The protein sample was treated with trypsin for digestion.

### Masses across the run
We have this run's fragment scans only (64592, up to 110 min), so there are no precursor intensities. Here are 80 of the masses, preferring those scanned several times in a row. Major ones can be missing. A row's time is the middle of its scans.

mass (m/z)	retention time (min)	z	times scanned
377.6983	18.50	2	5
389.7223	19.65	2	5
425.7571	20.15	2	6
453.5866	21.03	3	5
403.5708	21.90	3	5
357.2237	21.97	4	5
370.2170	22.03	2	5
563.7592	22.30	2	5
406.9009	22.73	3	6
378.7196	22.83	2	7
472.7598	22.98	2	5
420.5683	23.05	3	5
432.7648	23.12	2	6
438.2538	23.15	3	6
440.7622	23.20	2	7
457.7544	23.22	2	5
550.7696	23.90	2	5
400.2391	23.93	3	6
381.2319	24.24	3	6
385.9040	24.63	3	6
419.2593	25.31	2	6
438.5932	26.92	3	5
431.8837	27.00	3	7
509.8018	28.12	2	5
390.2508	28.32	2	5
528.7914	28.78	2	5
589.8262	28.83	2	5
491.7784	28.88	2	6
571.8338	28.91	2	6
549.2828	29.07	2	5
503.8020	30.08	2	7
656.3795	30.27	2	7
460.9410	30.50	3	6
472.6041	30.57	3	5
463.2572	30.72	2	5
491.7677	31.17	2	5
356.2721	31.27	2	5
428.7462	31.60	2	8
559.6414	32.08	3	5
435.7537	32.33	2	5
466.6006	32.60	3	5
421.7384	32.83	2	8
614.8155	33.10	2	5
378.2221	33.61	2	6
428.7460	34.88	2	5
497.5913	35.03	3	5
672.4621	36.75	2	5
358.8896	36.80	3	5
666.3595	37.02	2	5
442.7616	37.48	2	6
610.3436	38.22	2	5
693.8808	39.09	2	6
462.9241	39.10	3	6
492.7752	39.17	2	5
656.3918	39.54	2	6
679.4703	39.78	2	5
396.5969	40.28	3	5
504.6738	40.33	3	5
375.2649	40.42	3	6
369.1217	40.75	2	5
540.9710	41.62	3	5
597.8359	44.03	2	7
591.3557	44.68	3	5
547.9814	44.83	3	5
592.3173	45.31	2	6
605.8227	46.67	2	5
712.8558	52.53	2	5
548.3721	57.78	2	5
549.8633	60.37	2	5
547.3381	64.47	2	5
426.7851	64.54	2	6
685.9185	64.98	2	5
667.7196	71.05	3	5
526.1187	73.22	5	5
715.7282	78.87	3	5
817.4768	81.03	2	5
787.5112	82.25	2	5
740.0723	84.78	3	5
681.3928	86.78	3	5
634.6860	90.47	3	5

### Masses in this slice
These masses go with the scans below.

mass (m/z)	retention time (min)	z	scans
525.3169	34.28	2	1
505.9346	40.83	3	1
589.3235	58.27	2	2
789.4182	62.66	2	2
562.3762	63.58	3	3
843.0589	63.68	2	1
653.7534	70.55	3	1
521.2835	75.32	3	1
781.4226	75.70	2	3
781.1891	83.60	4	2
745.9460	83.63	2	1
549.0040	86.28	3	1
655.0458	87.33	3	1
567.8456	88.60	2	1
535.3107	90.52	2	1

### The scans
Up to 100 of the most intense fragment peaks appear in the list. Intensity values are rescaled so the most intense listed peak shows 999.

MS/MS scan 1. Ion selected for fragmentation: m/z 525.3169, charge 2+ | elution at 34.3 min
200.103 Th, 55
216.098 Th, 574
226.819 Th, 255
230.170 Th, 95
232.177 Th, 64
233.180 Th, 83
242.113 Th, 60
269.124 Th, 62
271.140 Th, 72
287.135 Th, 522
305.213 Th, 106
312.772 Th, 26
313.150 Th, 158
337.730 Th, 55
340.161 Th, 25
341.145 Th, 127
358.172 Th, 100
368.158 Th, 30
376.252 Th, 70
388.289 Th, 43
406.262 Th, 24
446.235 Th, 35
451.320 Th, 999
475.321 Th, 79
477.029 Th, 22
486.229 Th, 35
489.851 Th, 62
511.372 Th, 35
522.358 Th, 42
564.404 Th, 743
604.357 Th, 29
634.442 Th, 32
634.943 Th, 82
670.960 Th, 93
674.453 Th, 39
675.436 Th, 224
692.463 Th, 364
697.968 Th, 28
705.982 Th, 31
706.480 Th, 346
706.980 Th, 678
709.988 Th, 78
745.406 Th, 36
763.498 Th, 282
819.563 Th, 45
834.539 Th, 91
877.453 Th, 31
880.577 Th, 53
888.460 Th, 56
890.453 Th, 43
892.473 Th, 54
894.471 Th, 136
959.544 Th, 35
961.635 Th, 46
Best hit: TNAAQLK(+304.21)
Estimated confidence: 98%
Fragment annotation: int AQ (200.103); b2 (216.098); b3-H2O (269.124); int AAQ (271.140); b3 (287.135); tag ion (305.213); b4-H2O (340.161); b4-NH3 (341.145); b4 (358.172); y1 (451.320); b5 (486.229); y2 (564.404); y3-H2O (674.453); y3-NH3 (675.436); y3 (692.463); y4 (763.498); y5 (834.539)

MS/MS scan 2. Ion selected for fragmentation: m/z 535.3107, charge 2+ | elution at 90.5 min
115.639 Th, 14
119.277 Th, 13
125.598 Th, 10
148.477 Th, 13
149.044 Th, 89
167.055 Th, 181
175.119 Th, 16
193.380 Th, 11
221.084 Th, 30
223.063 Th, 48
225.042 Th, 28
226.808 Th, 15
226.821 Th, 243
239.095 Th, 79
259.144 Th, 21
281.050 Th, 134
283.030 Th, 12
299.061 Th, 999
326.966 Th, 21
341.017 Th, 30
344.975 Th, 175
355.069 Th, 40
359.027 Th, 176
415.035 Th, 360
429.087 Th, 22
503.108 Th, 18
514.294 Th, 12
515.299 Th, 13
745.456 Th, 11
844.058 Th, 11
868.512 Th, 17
Best hit: unassigned

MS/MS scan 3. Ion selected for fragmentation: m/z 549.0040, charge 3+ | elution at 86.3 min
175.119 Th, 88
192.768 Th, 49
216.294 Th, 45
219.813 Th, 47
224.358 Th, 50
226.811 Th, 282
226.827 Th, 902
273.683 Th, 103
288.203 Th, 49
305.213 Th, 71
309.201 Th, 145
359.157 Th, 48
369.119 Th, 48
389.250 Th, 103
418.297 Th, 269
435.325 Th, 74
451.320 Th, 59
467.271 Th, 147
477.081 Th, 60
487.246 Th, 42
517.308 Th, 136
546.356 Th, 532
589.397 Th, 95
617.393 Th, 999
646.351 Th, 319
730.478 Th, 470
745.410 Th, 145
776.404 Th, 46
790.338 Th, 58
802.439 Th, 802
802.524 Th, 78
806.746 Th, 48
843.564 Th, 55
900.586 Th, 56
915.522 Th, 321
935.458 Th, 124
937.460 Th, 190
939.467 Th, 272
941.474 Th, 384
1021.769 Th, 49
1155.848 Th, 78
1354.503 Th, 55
Best hit: (+304.21)-LQALLGVEQTIR
Estimated confidence: 99%
Fragment annotation: y1 (175.119); y2 (288.203); tag ion (305.213); int EQT (359.157); y3 (389.250); b1 (418.297); y4 (517.308); b2 (546.356); a3 (589.397); b3 (617.393); y5 (646.351); b4 (730.478); y7 (802.439); b5 (843.564); b6 (900.586); y8 (915.522)

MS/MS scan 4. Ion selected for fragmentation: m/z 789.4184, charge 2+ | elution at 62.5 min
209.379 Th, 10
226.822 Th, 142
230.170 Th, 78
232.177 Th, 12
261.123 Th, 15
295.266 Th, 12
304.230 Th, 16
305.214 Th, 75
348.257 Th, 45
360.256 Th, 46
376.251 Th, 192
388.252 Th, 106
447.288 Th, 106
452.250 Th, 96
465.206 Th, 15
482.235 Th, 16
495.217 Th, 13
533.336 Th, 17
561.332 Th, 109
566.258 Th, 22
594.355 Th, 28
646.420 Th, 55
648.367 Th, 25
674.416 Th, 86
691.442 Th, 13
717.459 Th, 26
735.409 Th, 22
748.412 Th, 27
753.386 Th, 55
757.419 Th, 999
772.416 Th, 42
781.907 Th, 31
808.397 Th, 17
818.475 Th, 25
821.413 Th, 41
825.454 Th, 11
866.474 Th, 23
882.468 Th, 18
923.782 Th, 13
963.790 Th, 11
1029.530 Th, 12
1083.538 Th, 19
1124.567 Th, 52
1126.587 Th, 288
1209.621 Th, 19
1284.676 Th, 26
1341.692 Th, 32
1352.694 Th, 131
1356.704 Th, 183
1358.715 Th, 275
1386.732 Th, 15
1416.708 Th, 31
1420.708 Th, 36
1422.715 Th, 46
Best hit: (+304.21)-M(+15.99)PYIGLTGSYR
Estimated confidence: 90%
Fragment annotation: tag ion (305.214); b1 (452.250); y4-NH3 (465.206); y4 (482.235); y5-NH3 (566.258); b3-CH4SO (648.367); y7 (753.386); prec-CH4SO^2+ (757.419); b5-CH4SO (818.475); b4 (825.454); y8 (866.474); b5 (882.468); y9 (1029.530); y10 (1126.587)

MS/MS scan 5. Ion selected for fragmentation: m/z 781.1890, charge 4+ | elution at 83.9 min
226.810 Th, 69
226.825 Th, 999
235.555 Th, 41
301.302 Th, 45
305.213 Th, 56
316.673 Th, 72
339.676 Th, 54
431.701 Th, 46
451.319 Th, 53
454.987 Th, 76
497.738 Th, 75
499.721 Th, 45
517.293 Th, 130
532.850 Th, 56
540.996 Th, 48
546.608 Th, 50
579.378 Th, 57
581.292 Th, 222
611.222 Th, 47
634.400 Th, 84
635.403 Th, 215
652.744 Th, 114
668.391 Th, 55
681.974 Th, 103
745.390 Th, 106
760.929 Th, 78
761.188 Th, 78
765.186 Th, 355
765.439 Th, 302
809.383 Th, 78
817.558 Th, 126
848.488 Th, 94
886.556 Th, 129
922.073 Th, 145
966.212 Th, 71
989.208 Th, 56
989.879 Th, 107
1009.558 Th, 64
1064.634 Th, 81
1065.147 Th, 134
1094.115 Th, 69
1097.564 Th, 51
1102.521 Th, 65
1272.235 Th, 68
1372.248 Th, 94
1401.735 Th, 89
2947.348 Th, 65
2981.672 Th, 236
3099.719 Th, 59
Best hit: (+304.21)-M(+15.99)EPMNAGDLAFFDK(+304.21)IPLK(+304.21)R
Estimated confidence: 60%
Not ruled out: (+304.21)-M(+15.99)EPMNAGDIAFFDK(+304.21)IPLK(+304.21)R, 30%
I/L variants: identical fragment masses.
Fragment annotation for the first candidate: tag ion (305.213); y6^3+ (454.987); b2-CH4SO (517.293); b2 (581.292); y11^3+ (652.744); y6^2+ (681.974); b4-CH4SO (745.390); prec-CH4SO^4+ (765.186); prec-CH4SO^4+ isotope (765.439); b4 (809.383); y4 (817.558); y9^2+ (886.556); y10^2+ (922.073); y13^2+ (1064.634)

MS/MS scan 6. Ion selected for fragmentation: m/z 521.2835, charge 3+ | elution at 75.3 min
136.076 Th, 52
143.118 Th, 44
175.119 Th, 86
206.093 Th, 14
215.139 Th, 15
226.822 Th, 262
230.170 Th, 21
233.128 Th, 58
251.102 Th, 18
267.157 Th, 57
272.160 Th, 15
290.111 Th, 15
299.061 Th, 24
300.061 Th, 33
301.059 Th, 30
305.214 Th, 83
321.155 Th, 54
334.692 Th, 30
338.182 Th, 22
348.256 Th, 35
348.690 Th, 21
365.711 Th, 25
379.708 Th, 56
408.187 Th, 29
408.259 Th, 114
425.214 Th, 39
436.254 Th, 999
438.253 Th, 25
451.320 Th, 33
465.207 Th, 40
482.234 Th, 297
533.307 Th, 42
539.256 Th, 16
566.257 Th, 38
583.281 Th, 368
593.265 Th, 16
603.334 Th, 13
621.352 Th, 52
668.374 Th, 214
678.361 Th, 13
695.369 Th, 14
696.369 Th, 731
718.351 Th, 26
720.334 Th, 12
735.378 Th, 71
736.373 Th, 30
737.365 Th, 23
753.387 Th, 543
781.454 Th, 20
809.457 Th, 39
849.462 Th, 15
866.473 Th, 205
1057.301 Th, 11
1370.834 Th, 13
Compared with scan 4, this peptide measures about 15.99 Da lighter. The peaks in common include scan 4's y4 and y7. Shifted by that mass: that scan's b1 to 436.254, b4 to 809.457, b5 to 866.473.
Best hit: (+304.21)-MPYIGLTGSYR
Estimated confidence: 99%
Fragment annotation: imm(Y) (136.076); y1 (175.119); int LT (215.139); int SY (251.102); int GLT (272.160); tag ion (305.214); y2-NH3 (321.155); y2 (338.182); y6^2+ (348.690); y3-NH3 (408.187); a1 (408.259); y3 (425.214); b1 (436.254); y4-NH3 (465.207); y4 (482.234); b2 (533.307); y5-NH3 (566.257); y5 (583.281); a3 (668.374); b3-H2O (678.361); b3 (696.369); y7-H2O (735.378); y7 (753.387); a4 (781.454); b4 (809.457); b5 (866.473)

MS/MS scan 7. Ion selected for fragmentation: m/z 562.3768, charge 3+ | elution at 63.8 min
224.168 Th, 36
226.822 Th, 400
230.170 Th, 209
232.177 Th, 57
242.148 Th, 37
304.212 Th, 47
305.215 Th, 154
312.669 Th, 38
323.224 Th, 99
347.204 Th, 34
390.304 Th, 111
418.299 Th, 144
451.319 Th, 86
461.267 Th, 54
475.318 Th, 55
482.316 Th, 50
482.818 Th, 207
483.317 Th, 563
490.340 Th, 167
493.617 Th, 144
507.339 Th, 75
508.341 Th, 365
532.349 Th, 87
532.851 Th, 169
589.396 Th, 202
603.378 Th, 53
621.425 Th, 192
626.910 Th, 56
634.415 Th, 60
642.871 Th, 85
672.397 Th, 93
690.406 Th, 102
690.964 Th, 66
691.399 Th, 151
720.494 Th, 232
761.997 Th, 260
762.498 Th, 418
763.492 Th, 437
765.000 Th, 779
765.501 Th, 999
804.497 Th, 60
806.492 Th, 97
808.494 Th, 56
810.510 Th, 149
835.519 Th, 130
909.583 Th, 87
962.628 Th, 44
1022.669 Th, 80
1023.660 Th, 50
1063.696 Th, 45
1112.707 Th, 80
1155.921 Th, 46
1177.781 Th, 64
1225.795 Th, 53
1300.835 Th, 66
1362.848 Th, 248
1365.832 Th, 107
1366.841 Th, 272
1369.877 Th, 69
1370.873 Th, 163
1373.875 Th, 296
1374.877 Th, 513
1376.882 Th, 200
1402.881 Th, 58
Best hit: (+304.21)-IK(+304.21)DVIGK(+304.21)
Estimated confidence: 95%
Fragment annotation: tag ion (305.215); a1 (390.304); b1 (418.299); y1 (451.319); b3^2+ (483.317); y2 (508.341); b4^2+ (532.851); b5^2+ (589.396); y3 (621.425); y6^2+ (634.415); y4 (720.494); y5 (835.519); b5 (1177.781)

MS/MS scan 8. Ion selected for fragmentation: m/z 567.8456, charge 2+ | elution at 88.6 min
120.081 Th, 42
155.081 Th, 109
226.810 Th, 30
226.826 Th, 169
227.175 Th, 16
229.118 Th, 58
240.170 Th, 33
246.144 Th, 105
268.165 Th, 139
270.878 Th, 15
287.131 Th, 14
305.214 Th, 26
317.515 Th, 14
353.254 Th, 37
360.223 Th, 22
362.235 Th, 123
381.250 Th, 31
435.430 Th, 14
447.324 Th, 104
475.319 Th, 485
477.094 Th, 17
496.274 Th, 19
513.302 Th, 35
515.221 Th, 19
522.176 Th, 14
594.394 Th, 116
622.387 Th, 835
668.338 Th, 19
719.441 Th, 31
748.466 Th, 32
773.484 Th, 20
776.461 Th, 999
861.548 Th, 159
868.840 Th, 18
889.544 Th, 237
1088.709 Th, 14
Best hit: (+304.21)-GIFPGLLN
Estimated confidence: 99%
Fragment annotation: imm(F) (120.081); int PG (155.081); int LL (227.175); y2-NH3 (229.118); y2 (246.144); int PGL (268.165); tag ion (305.214); b1 (362.235); int PGLL (381.250); a2 (447.324); b2 (475.319); y5-NH3 (496.274); y5 (513.302); a3 (594.394); b3 (622.387); b4 (719.441); a5 (748.466); b5 (776.461); a6 (861.548); b6 (889.544)

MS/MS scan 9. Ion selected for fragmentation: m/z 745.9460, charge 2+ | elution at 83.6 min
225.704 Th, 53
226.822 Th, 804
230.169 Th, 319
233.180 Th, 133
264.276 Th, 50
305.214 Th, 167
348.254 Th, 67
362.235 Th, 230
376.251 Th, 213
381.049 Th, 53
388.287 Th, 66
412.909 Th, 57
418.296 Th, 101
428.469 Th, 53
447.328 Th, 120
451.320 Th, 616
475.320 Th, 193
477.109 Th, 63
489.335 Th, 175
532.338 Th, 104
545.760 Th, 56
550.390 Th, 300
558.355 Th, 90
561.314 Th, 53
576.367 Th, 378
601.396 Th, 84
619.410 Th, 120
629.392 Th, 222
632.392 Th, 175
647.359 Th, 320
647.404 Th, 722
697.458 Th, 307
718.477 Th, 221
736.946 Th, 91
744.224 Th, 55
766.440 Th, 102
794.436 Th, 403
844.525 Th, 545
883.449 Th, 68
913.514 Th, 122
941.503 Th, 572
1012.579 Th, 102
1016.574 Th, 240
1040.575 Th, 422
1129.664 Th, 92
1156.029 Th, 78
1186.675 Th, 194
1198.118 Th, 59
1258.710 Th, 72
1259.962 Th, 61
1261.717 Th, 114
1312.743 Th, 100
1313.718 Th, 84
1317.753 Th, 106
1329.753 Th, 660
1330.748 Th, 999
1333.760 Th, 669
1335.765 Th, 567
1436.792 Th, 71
Best hit: (+304.21)-GLGDFFVK(+304.21)
Estimated confidence: 99%
Fragment annotation: tag ion (305.214); b1 (362.235); a2 (447.328); y1 (451.320); b2 (475.320); b3 (532.338); y2 (550.390); y3 (697.458); prec-H2O^2+ (736.946); a5 (766.440); b5 (794.436); y4 (844.525); a6 (913.514); b6 (941.503); a7 (1012.579); y6 (1016.574); b7 (1040.575); y7 (1129.664)

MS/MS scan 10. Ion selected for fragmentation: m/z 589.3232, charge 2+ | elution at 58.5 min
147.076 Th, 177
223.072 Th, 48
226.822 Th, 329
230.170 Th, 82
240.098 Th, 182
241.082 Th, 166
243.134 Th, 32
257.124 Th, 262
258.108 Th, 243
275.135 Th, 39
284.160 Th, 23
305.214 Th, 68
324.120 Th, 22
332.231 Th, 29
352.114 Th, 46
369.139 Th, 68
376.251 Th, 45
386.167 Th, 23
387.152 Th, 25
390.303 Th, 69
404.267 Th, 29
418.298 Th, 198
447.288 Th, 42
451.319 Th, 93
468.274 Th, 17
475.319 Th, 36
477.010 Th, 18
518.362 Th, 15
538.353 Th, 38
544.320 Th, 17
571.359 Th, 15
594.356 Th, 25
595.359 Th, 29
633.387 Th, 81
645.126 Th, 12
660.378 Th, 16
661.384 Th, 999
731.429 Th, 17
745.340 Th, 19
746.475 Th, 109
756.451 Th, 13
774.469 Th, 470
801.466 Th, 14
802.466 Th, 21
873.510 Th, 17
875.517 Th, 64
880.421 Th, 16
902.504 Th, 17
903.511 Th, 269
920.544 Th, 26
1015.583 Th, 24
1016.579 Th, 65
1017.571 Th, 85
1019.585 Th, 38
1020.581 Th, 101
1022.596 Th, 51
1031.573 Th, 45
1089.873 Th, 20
Best hit: (+304.21)-IGDALEQQ
Estimated confidence: 99%
Fragment annotation: y1 (147.076); int LE (243.134); y2-H2O (257.124); y2-NH3 (258.108); y2 (275.135); tag ion (305.214); y3-H2O (386.167); y3-NH3 (387.152); a1 (390.303); b1 (418.298); b2 (475.319); a4 (633.387); b4 (661.384); a5 (746.475); b5-H2O (756.451); b5 (774.469); a6 (875.517); b6 (903.511); b7 (1031.573)

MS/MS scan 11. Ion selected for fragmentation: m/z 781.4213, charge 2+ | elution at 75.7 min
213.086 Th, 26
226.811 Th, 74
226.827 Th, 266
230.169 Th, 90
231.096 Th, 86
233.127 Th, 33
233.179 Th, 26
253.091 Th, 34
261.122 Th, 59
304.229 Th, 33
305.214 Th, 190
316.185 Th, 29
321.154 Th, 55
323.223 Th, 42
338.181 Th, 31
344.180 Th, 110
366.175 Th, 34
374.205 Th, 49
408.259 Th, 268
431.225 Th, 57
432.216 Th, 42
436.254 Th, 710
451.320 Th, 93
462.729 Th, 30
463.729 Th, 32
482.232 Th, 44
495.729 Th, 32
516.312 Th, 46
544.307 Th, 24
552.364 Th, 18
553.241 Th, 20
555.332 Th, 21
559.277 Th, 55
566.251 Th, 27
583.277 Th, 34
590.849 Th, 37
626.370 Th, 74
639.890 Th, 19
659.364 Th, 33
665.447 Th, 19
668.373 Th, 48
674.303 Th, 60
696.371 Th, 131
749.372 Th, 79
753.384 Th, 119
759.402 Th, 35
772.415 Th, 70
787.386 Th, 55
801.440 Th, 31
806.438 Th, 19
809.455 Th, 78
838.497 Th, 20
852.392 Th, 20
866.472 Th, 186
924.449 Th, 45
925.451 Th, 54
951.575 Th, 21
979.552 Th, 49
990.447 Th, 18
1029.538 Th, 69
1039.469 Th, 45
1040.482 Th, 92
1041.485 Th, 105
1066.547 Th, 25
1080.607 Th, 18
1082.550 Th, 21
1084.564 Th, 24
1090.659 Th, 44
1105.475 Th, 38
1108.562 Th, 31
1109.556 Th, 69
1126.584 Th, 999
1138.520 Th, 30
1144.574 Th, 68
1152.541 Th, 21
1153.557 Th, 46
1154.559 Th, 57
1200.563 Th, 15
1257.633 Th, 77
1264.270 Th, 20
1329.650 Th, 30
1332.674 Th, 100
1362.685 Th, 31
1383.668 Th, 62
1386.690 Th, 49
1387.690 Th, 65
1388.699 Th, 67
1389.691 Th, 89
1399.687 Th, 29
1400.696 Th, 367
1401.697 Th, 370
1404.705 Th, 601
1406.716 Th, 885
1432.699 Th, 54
The same neutral mass as scan 6, at another charge and at about the same time. Shared peaks include scan 6's b1, b3, b4, b5, y2, y4, y5 and y7.
Best hit: (+304.21)-MPYIGLTGSYR
Estimated confidence: 99%
Fragment annotation: tag ion (305.214); y2-NH3 (321.154); y2 (338.181); int PYI (374.205); a1 (408.259); int PYIG (431.225); b1 (436.254); y4 (482.232); int PYIGL (544.307); y5-NH3 (566.251); y5 (583.277); a3 (668.373); b3 (696.371); y7 (753.384); prec-H2O^2+ (772.415); b4 (809.455); b5 (866.472); b6 (979.552); y9 (1029.538); b7 (1080.607); y10-H2O (1108.562); y10-NH3 (1109.556); y10 (1126.584)

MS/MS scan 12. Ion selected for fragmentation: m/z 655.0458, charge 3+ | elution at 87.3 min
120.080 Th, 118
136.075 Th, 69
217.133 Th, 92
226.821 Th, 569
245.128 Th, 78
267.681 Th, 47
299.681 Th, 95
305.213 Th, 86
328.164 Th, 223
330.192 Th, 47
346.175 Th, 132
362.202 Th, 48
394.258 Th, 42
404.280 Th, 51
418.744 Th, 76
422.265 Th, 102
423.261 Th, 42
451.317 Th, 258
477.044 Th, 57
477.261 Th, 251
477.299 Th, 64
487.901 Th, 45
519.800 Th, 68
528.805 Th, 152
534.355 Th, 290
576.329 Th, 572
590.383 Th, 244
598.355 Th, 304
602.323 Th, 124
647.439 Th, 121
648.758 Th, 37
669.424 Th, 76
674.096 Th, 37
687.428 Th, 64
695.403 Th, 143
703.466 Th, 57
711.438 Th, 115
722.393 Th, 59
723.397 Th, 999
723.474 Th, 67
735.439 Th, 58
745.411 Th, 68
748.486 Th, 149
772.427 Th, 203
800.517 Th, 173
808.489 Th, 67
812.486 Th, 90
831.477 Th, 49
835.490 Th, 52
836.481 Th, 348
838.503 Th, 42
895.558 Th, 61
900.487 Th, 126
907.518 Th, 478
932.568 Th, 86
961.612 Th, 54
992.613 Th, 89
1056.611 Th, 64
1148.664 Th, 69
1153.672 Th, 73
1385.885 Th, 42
Best hit: (+304.21)-GDVFIAPFTLM(+15.99)K(+304.21)
Estimated confidence: 99%
Fragment annotation: imm(F) (120.080); int PF-CO (217.133); int PF (245.128); y2-CH4SO^2+ (267.681); y2^2+ (299.681); tag ion (305.213); int PFT-H2O (328.164); int PFT (346.175); y1 (451.317); b2 (477.261); y6-H2O^2+ (519.800); y6^2+ (528.805); y2-CH4SO (534.355); b3 (576.329); y2 (598.355); y3-CH4SO (647.439); a4 (695.403); y3 (711.438); b4 (723.397); y4-CH4SO (748.486); a5 (808.489); y4 (812.486); b5 (836.481); y5-CH4SO (895.558); b6 (907.518); y6-CH4SO (992.613); y6 (1056.611)

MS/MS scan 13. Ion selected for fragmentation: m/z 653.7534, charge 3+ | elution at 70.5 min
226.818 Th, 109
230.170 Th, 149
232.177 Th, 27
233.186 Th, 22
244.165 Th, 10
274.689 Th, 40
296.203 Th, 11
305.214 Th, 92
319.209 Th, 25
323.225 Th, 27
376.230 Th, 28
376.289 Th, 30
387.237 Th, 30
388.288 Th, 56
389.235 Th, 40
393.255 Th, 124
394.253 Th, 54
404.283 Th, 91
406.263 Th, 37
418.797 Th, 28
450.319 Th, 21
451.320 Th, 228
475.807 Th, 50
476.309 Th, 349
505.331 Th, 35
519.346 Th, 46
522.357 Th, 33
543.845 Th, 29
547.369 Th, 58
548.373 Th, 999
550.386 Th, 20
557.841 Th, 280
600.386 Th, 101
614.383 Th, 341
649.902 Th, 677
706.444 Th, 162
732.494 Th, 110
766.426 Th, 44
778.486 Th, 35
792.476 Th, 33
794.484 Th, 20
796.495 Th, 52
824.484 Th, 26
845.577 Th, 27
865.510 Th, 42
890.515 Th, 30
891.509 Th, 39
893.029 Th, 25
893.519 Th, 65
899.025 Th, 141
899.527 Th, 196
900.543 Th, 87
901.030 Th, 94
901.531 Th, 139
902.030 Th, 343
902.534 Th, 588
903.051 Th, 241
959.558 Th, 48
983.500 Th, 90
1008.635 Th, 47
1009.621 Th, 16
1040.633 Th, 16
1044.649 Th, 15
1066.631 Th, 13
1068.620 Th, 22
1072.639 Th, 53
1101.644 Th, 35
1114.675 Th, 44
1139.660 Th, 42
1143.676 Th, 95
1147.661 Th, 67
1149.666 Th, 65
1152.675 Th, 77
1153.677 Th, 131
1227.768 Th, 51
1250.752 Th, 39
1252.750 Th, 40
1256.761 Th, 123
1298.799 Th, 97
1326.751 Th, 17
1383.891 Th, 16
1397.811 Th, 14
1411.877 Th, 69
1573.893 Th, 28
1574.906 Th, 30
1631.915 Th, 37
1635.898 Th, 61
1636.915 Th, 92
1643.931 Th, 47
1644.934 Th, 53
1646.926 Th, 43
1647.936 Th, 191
Best hit: (+304.21)-VK(+304.21)DYIAIPK(+304.21)
Estimated confidence: 99%
Fragment annotation: y2^2+ (274.689); tag ion (305.214); a1 (376.289); b1 (404.283); b2^2+ (418.797); y1 (451.320); b3^2+ (476.309); y2 (548.373); b4^2+ (557.841); b5^2+ (614.383); b6^2+ (649.902); b7^2+ (706.444); y4 (732.494); y8^2+ (778.486); int K(+304.21)DYI (824.484); y5 (845.577); y6 (1008.635); b4 (1114.675); b5 (1227.768); b6 (1298.799); a7 (1383.891); b7 (1411.877)

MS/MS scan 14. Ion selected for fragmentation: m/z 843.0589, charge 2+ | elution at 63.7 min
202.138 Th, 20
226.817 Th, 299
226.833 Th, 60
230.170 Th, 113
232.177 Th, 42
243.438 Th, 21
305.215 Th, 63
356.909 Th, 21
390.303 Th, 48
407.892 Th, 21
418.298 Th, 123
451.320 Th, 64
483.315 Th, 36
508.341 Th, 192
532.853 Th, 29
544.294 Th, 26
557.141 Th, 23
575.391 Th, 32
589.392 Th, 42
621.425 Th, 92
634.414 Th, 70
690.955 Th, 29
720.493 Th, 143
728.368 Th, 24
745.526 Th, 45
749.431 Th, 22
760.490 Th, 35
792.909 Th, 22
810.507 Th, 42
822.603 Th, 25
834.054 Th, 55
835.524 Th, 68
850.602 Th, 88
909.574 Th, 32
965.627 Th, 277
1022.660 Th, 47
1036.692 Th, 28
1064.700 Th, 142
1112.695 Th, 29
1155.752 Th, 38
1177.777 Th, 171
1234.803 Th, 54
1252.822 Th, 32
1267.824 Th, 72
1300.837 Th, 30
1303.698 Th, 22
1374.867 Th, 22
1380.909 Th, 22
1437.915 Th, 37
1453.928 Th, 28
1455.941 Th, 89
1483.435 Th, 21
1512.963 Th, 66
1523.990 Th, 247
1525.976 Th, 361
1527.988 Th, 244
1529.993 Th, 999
Same neutral mass as scan 7, at another charge and at about the same time. Recurring here: that scan's b5, b5^2+, y1, y2, y3, y4, y5 and y6^2+.
Best hit: (+304.21)-IK(+304.21)DVIGK(+304.21)
Estimated confidence: 95%
Fragment annotation: tag ion (305.215); a1 (390.303); b1 (418.298); y1 (451.320); y2 (508.341); b4^2+ (532.853); b5^2+ (589.392); y3 (621.425); y6^2+ (634.414); y4 (720.493); int K(+304.21)DVI (760.490); a2 (822.603); prec-H2O^2+ (834.054); y5 (835.524); b2 (850.602); b3 (965.627); b4 (1064.700); b5 (1177.777); b6 (1234.803); y6 (1267.824)

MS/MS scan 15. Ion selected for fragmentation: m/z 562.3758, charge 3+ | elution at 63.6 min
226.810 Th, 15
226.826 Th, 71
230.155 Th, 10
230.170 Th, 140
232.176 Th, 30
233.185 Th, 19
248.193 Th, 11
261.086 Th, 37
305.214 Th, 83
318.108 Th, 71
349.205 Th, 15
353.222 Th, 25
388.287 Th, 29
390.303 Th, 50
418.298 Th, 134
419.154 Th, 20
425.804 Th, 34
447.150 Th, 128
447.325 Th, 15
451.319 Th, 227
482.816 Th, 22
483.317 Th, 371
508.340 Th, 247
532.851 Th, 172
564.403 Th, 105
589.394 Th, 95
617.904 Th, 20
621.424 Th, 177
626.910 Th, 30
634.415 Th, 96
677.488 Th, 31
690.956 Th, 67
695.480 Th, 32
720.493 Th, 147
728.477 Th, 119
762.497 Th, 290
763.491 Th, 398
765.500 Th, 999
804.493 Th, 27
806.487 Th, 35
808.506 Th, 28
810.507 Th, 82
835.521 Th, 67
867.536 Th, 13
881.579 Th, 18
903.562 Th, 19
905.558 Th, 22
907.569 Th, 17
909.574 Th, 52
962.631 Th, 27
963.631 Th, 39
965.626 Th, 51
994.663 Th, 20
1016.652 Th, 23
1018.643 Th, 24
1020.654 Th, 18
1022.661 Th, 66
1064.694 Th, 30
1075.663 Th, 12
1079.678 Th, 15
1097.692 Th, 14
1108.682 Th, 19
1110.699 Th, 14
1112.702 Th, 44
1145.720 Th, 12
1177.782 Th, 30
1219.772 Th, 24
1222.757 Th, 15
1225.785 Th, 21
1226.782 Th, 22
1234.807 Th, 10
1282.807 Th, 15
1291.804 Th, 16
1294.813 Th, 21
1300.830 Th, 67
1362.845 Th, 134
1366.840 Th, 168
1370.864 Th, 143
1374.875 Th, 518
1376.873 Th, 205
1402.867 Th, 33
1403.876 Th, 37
The same neutral mass as scan 14, in a different charge state and at about the same time. Recurring here: scan 14's b5^2+, b6, y1, y2, y3, y4, y5 and y6^2+.
Best hit: (+304.21)-IK(+304.21)DVIGK(+304.21)
Estimated confidence: 95%
Fragment annotation: tag ion (305.214); a1 (390.303); b1 (418.298); b2^2+ (425.804); y1 (451.319); b3^2+ (483.317); y2 (508.340); b4^2+ (532.851); b5^2+ (589.394); b6^2+ (617.904); y3 (621.424); y6^2+ (634.415); y4 (720.493); y5 (835.521); b3 (965.626); b4 (1064.694); b5 (1177.782); b6 (1234.807)

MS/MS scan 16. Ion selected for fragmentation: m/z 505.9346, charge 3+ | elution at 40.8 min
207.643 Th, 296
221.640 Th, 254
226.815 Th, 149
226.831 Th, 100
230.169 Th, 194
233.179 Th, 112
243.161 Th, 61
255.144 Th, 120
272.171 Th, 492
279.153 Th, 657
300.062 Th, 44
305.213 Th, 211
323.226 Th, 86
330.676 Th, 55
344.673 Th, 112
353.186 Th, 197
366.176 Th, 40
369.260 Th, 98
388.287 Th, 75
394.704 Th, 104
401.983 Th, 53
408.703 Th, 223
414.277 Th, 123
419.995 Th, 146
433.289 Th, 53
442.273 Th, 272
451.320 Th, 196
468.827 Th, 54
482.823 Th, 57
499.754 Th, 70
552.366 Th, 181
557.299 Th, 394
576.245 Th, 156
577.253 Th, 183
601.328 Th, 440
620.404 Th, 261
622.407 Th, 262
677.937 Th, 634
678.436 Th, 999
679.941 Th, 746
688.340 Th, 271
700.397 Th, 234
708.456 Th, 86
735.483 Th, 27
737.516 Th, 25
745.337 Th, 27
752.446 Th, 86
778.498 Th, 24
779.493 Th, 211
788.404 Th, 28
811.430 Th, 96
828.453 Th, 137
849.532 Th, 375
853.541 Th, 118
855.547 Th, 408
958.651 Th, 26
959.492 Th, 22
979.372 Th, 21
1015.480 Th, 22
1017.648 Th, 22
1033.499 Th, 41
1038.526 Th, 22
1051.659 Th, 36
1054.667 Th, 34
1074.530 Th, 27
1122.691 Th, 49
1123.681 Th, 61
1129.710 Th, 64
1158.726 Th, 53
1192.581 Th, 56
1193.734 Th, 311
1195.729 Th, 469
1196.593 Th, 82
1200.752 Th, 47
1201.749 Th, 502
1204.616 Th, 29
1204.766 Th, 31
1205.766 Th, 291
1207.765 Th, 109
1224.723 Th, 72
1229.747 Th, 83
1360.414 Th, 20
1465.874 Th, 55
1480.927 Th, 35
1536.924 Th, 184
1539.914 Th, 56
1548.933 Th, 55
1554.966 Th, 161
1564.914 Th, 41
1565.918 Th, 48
Best hit: (+304.21)-HDMQVTVEPR
Estimated confidence: 99%
Fragment annotation: b1^2+ (221.640); y2-NH3 (255.144); y2 (272.171); b2^2+ (279.153); tag ion (305.213); b3^2+ (344.673); b4^2+ (408.703); a1 (414.277); b1 (442.273); b6-H2O^2+ (499.754); b2 (557.299); y5 (601.328); b3 (688.340); y6 (700.397); y7-NH3 (811.430); y7 (828.453); y8 (959.492); y9 (1074.530)

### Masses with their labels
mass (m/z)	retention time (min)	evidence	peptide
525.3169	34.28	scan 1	TNAAQLK(+304.21)
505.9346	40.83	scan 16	(+304.21)-HDMQVTVEPR
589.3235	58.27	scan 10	(+304.21)-IGDALEQQ
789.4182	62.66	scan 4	(+304.21)-M(+15.99)PYIGLTGSYR
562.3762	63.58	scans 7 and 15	(+304.21)-IK(+304.21)DVIGK(+304.21)
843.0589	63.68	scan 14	(+304.21)-IK(+304.21)DVIGK(+304.21)
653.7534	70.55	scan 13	(+304.21)-VK(+304.21)DYIAIPK(+304.21)
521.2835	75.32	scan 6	(+304.21)-MPYIGLTGSYR
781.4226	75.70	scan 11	(+304.21)-MPYIGLTGSYR
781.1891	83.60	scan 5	(+304.21)-M(+15.99)EPMNAGDLAFFDK(+304.21)IPLK(+304.21)R (I or L uncertain)
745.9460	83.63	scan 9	(+304.21)-GLGDFFVK(+304.21)
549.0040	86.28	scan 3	(+304.21)-LQALLGVEQTIR
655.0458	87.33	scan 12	(+304.21)-GDVFIAPFTLM(+15.99)K(+304.21)
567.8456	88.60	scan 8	(+304.21)-GIFPGLLN
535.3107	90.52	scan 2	unassigned